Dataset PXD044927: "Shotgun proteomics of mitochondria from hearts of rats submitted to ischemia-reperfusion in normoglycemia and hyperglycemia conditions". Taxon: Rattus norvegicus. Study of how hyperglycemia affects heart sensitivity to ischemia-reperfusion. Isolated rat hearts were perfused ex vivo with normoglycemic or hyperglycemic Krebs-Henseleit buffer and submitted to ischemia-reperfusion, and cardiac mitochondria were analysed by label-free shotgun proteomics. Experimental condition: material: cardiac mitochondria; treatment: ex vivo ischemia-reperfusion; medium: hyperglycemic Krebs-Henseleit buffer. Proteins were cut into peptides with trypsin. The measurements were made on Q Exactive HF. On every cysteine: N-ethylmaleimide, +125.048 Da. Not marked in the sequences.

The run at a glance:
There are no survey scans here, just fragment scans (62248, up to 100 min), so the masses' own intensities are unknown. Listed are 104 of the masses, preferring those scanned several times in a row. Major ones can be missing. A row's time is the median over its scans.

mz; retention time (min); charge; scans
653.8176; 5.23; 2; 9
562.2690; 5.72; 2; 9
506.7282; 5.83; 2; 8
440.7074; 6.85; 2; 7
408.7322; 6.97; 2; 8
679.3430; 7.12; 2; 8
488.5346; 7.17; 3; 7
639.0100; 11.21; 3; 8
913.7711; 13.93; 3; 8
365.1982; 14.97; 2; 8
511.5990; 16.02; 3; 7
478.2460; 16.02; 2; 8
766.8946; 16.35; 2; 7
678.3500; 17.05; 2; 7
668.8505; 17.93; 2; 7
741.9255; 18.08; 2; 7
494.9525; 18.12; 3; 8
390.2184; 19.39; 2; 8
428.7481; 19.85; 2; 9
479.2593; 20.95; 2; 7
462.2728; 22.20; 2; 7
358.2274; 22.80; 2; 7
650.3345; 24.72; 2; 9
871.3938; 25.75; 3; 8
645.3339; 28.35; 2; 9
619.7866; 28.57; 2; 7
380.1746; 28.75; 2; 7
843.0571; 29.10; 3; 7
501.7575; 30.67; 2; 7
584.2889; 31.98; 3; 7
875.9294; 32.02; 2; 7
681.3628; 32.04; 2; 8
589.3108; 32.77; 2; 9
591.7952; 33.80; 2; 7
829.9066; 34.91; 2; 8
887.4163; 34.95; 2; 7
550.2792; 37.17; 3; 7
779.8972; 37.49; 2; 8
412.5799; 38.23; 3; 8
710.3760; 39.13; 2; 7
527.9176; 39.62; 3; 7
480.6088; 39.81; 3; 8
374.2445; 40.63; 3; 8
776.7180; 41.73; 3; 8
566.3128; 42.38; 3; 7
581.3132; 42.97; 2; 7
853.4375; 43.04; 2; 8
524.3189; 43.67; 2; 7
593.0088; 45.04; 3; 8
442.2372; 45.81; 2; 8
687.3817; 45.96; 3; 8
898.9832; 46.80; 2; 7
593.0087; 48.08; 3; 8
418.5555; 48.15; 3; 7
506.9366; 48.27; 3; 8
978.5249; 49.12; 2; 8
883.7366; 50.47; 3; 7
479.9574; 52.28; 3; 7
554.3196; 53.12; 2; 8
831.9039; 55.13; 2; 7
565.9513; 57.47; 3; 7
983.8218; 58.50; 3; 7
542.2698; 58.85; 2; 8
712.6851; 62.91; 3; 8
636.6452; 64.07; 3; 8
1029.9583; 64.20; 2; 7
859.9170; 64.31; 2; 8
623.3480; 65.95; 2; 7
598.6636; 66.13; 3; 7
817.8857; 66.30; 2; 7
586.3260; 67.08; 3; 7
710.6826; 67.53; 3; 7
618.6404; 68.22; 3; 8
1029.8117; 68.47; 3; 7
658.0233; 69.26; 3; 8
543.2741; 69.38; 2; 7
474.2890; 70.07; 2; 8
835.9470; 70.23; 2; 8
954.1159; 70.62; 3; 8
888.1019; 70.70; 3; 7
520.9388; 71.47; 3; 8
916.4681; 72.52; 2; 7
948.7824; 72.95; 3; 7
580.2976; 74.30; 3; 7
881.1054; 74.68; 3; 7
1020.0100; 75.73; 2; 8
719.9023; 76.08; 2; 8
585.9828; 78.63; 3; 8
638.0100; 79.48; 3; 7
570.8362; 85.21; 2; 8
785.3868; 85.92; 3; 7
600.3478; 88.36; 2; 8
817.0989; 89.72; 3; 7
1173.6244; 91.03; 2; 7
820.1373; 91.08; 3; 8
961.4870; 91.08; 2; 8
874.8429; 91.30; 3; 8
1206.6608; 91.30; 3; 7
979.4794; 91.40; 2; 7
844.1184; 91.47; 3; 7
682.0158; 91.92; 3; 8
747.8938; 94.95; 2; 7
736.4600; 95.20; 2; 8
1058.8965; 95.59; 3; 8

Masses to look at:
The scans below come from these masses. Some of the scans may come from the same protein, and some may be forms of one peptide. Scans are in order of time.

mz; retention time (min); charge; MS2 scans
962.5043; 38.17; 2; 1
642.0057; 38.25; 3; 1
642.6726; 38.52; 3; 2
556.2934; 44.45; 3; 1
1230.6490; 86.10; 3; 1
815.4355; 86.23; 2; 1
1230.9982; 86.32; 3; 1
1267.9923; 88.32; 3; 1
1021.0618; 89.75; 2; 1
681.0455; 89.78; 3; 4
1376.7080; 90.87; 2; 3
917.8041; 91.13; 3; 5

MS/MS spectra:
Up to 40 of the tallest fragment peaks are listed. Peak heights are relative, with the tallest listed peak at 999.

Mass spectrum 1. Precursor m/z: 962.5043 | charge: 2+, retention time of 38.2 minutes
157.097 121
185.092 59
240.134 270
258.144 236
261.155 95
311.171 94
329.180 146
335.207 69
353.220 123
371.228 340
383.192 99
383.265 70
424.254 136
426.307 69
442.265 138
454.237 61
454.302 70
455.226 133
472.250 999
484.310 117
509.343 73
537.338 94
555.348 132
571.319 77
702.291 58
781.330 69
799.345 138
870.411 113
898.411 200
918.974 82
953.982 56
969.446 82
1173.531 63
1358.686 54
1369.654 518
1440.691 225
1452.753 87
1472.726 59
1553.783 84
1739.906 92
Interpreted peaks: y2 at 261.155; y4 at 472.250; y5 at 571.319; y11 at 1173.531; y13 at 1369.654; y14 at 1440.691; y15 at 1553.783; b2 at 258.144; b3 at 371.228; b4 at 484.310; b5 at 555.348; b14 at 1452.753; y4-H2O at 454.237; y4-NH3 at 455.226; b2-H2O at 240.134; b3-H2O at 353.220; b5-H2O at 537.338; parent-NH3^2 at 953.982; internal VPN at 311.171; internal PVAD at 383.192; internal KLIA at 426.307
Leading candidate: EKLIAPVADDETAVPNNK [probable, 90%]
From: L-lactate dehydrogenase B chain (Ldhb, P42123)

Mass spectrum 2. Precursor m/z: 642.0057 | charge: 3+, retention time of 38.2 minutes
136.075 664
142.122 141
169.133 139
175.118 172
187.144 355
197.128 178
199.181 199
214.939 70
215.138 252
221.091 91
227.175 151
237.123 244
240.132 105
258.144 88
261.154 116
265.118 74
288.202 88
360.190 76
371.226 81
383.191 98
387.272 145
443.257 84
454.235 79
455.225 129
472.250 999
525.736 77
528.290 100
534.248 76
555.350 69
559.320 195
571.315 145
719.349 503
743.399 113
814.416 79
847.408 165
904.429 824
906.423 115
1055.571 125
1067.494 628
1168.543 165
Same neutral mass as scan 1, in a different charge state and at about the same time. Shared peaks include that scan's b2, b3, b5, y2, y4 and y5.
Interpreted peaks: y2 at 261.154; y4 at 472.250; y5 at 571.315; y7 at 743.399; b2 at 258.144; b3 at 371.226; b5 at 555.350; y4-H2O at 454.235; y4-NH3 at 455.225; b2-H2O at 240.132; internal PVAD at 383.191
Leading candidate: EKLIAPVADDETAVPNNK [probable, 90%]
From: L-lactate dehydrogenase B chain (Ldhb, P42123)

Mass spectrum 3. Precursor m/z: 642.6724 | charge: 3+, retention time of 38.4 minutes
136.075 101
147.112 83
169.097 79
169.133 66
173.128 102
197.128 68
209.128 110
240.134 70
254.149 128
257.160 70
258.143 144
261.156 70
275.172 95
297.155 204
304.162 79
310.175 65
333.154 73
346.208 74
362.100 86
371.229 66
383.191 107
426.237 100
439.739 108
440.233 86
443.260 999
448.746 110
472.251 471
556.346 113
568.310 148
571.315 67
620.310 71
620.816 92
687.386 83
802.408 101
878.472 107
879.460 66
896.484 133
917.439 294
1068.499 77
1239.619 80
Interpreted peaks: y1 at 147.112; y2 at 261.156; y4 at 472.251; y5 at 571.315; b2 at 258.143; b3 at 371.229; b2-H2O at 240.134
Leading candidate: EKLIAPVADDETAVPNNK isolated at M+2 [probable, 90%]
From: L-lactate dehydrogenase B chain (Ldhb, P42123)

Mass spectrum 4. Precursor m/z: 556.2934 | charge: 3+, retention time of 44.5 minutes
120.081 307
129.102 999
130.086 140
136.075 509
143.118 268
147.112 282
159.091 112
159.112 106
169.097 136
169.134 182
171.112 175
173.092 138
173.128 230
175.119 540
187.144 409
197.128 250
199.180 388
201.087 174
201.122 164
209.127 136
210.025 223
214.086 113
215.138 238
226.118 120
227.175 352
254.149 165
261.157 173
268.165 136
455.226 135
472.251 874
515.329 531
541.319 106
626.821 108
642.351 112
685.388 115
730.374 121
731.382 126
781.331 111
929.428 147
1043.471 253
Relative to scan 1, the neutral mass is about 257.14 Da lighter. Recurring here: scan 1's y2 and y4. Moved by the same mass: that scan's b4 to 227.175 (b2 here).
Interpreted peaks: y1 at 147.112; y2 at 261.157; y4 at 472.251; y6 at 642.351; b2 at 227.175; y1-H2O at 129.102; y1-NH3 at 130.086; y4-NH3 at 455.226; a2 at 199.180; internal APV at 268.165
Leading candidate: LIAPVADDETAVPNNK [probable, 90%]
From: L-lactate dehydrogenase B chain (Ldhb, P42123)

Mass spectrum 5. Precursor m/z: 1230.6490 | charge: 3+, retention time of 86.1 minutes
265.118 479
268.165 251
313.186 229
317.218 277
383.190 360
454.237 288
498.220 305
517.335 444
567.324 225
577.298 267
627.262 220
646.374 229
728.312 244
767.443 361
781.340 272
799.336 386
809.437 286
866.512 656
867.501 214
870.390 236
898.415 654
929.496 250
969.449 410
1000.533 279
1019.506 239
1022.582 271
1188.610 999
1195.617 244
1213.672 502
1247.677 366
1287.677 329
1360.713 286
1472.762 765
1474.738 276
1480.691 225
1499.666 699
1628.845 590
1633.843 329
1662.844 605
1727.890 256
Interpreted peaks: y3 at 317.218; y5 at 517.335; y11 at 1188.610; y12 at 1287.677; y14 at 1472.762; y16 at 1628.845; y24^2 at 1247.677; b12 at 1195.617; internal APV at 268.165; internal VGVG at 313.186; internal PVAD at 383.190; internal PNNK at 454.237; internal PVADD at 498.220; internal PNNKI at 567.324; internal PVADDE at 627.262
Leading candidate: LIAPVADDETAVPNNKITVVGVGQVGMACAISILGK isolated at M+1 [favoured, 80%]
From: L-lactate dehydrogenase B chain (Ldhb, P42123), if the peptide is right

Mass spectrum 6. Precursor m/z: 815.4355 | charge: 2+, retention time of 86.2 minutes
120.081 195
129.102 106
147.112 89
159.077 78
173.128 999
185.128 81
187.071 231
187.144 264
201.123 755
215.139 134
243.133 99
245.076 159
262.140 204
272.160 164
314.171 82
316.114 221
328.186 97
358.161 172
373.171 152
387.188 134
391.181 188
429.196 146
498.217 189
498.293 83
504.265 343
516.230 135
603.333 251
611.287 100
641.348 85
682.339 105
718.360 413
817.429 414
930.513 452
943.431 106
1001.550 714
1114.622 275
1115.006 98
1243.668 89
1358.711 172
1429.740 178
Interpreted peaks: y1 at 147.112; y2 at 262.140; y3 at 391.181; y4 at 504.265; y5 at 603.333; y6 at 718.360; y7 at 817.429; y8 at 930.513; y9 at 1001.550; y11 at 1243.668; y12 at 1358.711; y13 at 1429.740; b2 at 201.123; b3 at 272.160; b4 at 387.188; b5 at 516.230; y1-H2O at 129.102; y3-H2O at 373.171; b5-H2O at 498.217; b7-H2O at 682.339; a2 at 173.128; internal AD-CO at 159.077; internal LA at 185.128; internal AD at 187.071; internal EL-CO at 215.139; internal EL at 243.133; internal DE at 245.076; internal ELA at 314.171; internal ADE at 316.114; internal LVD at 328.186; internal DEL at 358.161; internal LADE at 429.196
Leading candidate: SLADELALVDVLEDK [secure, 99%]
From: L-lactate dehydrogenase B chain (Ldhb, P42123)

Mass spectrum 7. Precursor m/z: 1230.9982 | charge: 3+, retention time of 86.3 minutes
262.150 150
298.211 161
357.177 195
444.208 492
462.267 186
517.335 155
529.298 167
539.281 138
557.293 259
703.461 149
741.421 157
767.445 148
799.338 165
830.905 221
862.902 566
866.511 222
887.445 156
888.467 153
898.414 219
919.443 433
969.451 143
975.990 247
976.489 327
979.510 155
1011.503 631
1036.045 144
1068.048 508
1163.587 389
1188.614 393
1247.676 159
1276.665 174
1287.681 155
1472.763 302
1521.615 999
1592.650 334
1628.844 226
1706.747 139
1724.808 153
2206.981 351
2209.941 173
Interpreted peaks: y5 at 517.335; y11 at 1188.614; y12 at 1287.681; y14 at 1472.763; y16 at 1628.844; y24^2 at 1247.676; b3 at 298.211; y10-H2O^2 at 557.293
Leading candidate: LIAPVADDETAVPNNKITVVGVGQVGMACAISILGK isolated at M+2 [uncertain, 60%]
From: L-lactate dehydrogenase B chain (Ldhb, P42123), if the peptide is right

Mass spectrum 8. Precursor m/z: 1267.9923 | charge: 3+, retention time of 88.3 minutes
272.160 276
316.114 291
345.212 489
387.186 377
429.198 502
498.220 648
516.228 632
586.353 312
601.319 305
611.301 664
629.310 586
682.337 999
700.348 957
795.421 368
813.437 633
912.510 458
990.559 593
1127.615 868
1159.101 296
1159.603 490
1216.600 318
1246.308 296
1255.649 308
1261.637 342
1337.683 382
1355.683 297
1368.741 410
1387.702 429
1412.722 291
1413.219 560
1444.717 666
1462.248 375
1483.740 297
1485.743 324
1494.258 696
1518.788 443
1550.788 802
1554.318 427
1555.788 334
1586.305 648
Interpreted peaks: y3 at 345.212; y5 at 586.353; y9 at 990.559; y10 at 1127.615; y23^2 at 1337.683; y25^2 at 1444.717; y26^2 at 1494.258; y27^2 at 1550.788; y28^2 at 1586.305; b3 at 272.160; b4 at 387.186; b5 at 516.228; b6 at 629.310; b7 at 700.348; b8 at 813.437; b9 at 912.510; b13 at 1368.741; b14 at 1483.740; b21^2 at 1159.101; b22^2 at 1216.600; y25-CH4SO^2 at 1412.722; y26-NH3^2 at 1485.743; y28-CH4SO^2 at 1554.318; b5-H2O at 498.220; b6-H2O at 611.301; b7-H2O at 682.337; b8-H2O at 795.421; a6 at 601.319; parent-NH3^3 at 1261.637; internal ADE at 316.114; internal LADE at 429.198; b21^2 isotope at 1159.603; y25-CH4SO^2 isotope at 1413.219
Leading candidate: SLADELALVDVLEDKLKGEM[Oxidation]MDLQHGSLFLQTPK isolated at M+2 [uncertain, 50%]; SLADELALVDVLEDKLKGEMM[Oxidation]DLQHGSLFLQTPK isolated at M+2 [uncertain, 40%]
From: L-lactate dehydrogenase B chain (Ldhb, P42123)

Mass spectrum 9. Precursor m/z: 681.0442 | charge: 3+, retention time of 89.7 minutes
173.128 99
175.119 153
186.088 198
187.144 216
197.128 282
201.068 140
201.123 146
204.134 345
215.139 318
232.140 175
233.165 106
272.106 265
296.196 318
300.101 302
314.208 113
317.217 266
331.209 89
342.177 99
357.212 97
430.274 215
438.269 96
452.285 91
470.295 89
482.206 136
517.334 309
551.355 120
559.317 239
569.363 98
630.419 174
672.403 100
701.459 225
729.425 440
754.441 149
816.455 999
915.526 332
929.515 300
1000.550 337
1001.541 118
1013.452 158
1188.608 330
Interpreted peaks: y2 at 204.134; y3 at 317.217; y5 at 517.334; y6 at 630.419; y7 at 701.459; y8 at 929.515; y9 at 1000.550; y11 at 1188.608; b2 at 215.139; b3 at 314.208; b5 at 470.295; b6 at 569.363; b8 at 754.441; b2-H2O at 197.128; b3-H2O at 296.196; b5-H2O at 452.285; b6-H2O at 551.355; a2 at 187.144; internal TV-CO at 173.128; internal GQ at 186.088; internal TV at 201.123; internal AC-CO at 272.106; internal AC at 300.101; internal GVGQ at 342.177; internal TVVG at 357.212
Leading candidate: ITVVGVGQVGMACAISILGK [secure, 99%]
From: L-lactate dehydrogenase B chain (Ldhb, P42123)

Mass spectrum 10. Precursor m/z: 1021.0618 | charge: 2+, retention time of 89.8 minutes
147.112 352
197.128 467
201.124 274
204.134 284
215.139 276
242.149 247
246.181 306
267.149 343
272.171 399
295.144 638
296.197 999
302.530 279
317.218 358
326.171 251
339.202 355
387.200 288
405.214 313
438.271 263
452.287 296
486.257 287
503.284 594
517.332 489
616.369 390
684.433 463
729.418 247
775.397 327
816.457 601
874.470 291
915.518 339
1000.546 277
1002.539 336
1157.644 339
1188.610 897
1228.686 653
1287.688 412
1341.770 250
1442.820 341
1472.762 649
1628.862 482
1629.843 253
The same neutral mass as scan 9, at another charge and at about the same time. The peaks in common include scan 9's b2, y2, y3, y5, y9 and y11.
Interpreted peaks: y1 at 147.112; y2 at 204.134; y3 at 317.218; y5 at 517.332; y9 at 1000.546; y11 at 1188.610; y12 at 1287.688; y14 at 1472.762; y16 at 1628.862; b2 at 215.139; y7-NH3 at 684.433; b2-H2O at 197.128; b3-H2O at 296.197; b5-H2O at 452.287; internal TV at 201.124
Leading candidate: ITVVGVGQVGMACAISILGK [secure, 99%]
From: L-lactate dehydrogenase B chain (Ldhb, P42123)
Looks chimeric with: ACADITLAELVSGLEVVGR, 2+, precursor 1021.03. Ions: y8 at 816.457; y11 at 1157.644; y12 at 1228.686; y13 at 1341.770; y14 at 1442.820

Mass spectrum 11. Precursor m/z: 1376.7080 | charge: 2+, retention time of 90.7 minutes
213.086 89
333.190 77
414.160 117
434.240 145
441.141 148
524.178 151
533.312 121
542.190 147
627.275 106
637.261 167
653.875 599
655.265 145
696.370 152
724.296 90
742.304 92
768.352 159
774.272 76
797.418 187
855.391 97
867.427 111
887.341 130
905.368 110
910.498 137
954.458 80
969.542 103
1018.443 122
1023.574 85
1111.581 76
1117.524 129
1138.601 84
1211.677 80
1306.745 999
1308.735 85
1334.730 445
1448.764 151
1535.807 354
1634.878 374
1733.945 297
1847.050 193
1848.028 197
Interpreted peaks: y2 at 333.190; y3 at 434.240; y4 at 533.312; y5 at 696.370; y6 at 797.418; y7 at 910.498; y8 at 1023.574; y9 at 1138.601; y11 at 1334.730; y12 at 1448.764; y13 at 1535.807; y14 at 1634.878; y15 at 1733.945; y16 at 1847.050; b7 at 905.368; b8 at 1018.443; b9 at 1117.524; b6-H2O at 774.272; internal PD at 213.086; internal PDC at 441.141; internal PDCT at 542.190
Leading candidate: YSPDCTIIVVSNPVDILTYVTWK isolated at M+1 [secure, 99%]
From: L-lactate dehydrogenase B chain (Ldhb, P42123)

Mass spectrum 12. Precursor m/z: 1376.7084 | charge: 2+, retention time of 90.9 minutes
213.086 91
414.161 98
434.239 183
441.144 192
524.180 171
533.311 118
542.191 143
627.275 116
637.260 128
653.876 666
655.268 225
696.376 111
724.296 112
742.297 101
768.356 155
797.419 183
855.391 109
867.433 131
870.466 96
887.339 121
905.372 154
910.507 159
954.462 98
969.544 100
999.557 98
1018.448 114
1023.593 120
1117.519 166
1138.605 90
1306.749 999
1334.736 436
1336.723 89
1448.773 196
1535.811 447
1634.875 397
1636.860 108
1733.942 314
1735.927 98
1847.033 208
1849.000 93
Interpreted peaks: y3 at 434.239; y4 at 533.311; y5 at 696.376; y6 at 797.419; y7 at 910.507; y8 at 1023.593; y9 at 1138.605; y11 at 1334.736; y12 at 1448.773; y13 at 1535.811; y14 at 1634.875; y15 at 1733.942; y16 at 1847.033; b7 at 905.372; b8 at 1018.448; b9 at 1117.519; internal PD at 213.086; internal PDC at 441.144; internal PDCT at 542.191; internal PDCTII at 768.356
Leading candidate: YSPDCTIIVVSNPVDILTYVTWK isolated at M+1 [secure, 99%]
From: L-lactate dehydrogenase B chain (Ldhb, P42123)

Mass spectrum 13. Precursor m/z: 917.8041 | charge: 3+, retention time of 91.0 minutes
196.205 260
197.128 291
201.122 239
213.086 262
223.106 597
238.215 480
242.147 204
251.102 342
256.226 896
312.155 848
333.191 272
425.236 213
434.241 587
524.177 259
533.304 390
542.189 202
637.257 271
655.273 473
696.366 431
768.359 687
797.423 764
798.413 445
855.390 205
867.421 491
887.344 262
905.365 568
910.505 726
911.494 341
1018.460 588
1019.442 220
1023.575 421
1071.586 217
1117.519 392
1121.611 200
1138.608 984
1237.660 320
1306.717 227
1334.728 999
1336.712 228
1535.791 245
Interpreted peaks: y2 at 333.191; y3 at 434.241; y4 at 533.304; y5 at 696.366; y6 at 797.423; y7 at 910.505; y8 at 1023.575; y9 at 1138.608; y10 at 1237.660; y11 at 1334.728; y13 at 1535.791; b2 at 251.102; b7 at 905.365; b8 at 1018.460; b9 at 1117.519; b7-H2O at 887.344; a2 at 223.106; internal PV at 197.128; internal VT at 201.122; internal PD at 213.086; internal PVD at 312.155; internal PVDI at 425.236; internal PDCT at 542.189; internal PDCTI at 655.273; internal PDCTII at 768.359
Leading candidate: YSPDCTIIVVSNPVDILTYVTWK [secure, 99%]
From: L-lactate dehydrogenase B chain (Ldhb, P42123)

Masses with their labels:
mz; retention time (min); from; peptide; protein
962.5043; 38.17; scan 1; EKLIAPVADDETAVPNNK; Ldhb
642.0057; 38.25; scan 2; EKLIAPVADDETAVPNNK; Ldhb
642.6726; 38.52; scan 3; EKLIAPVADDETAVPNNK isolated at M+2; Ldhb
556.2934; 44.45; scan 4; LIAPVADDETAVPNNK; Ldhb
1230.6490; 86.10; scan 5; LIAPVADDETAVPNNKITVVGVGQVGMACAISILGK isolated at M+1 (uncertain); Ldhb, if the peptide is right
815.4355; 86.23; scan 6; SLADELALVDVLEDK; Ldhb
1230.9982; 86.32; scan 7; LIAPVADDETAVPNNKITVVGVGQVGMACAISILGK isolated at M+2 (uncertain); Ldhb, if the peptide is right
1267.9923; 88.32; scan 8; SLADELALVDVLEDKLKGEM[Oxidation]MDLQHGSLFLQTPK isolated at M+2 (site uncertain); Ldhb
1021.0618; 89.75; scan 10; ITVVGVGQVGMACAISILGK; Ldhb
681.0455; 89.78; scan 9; ITVVGVGQVGMACAISILGK; Ldhb
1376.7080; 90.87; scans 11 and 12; YSPDCTIIVVSNPVDILTYVTWK isolated at M+1; Ldhb
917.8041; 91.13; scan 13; YSPDCTIIVVSNPVDILTYVTWK; Ldhb

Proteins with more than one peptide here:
- Scans 1, 2, 3, 4, 6, 8, 9, 10, 11, 12 and 13: 6 peptides of L-lactate dehydrogenase B chain (Ldhb, P42123). These scans cover residues 6-77 and 128-150 of its 334 residues. Scans 5 and 7 may belong here too.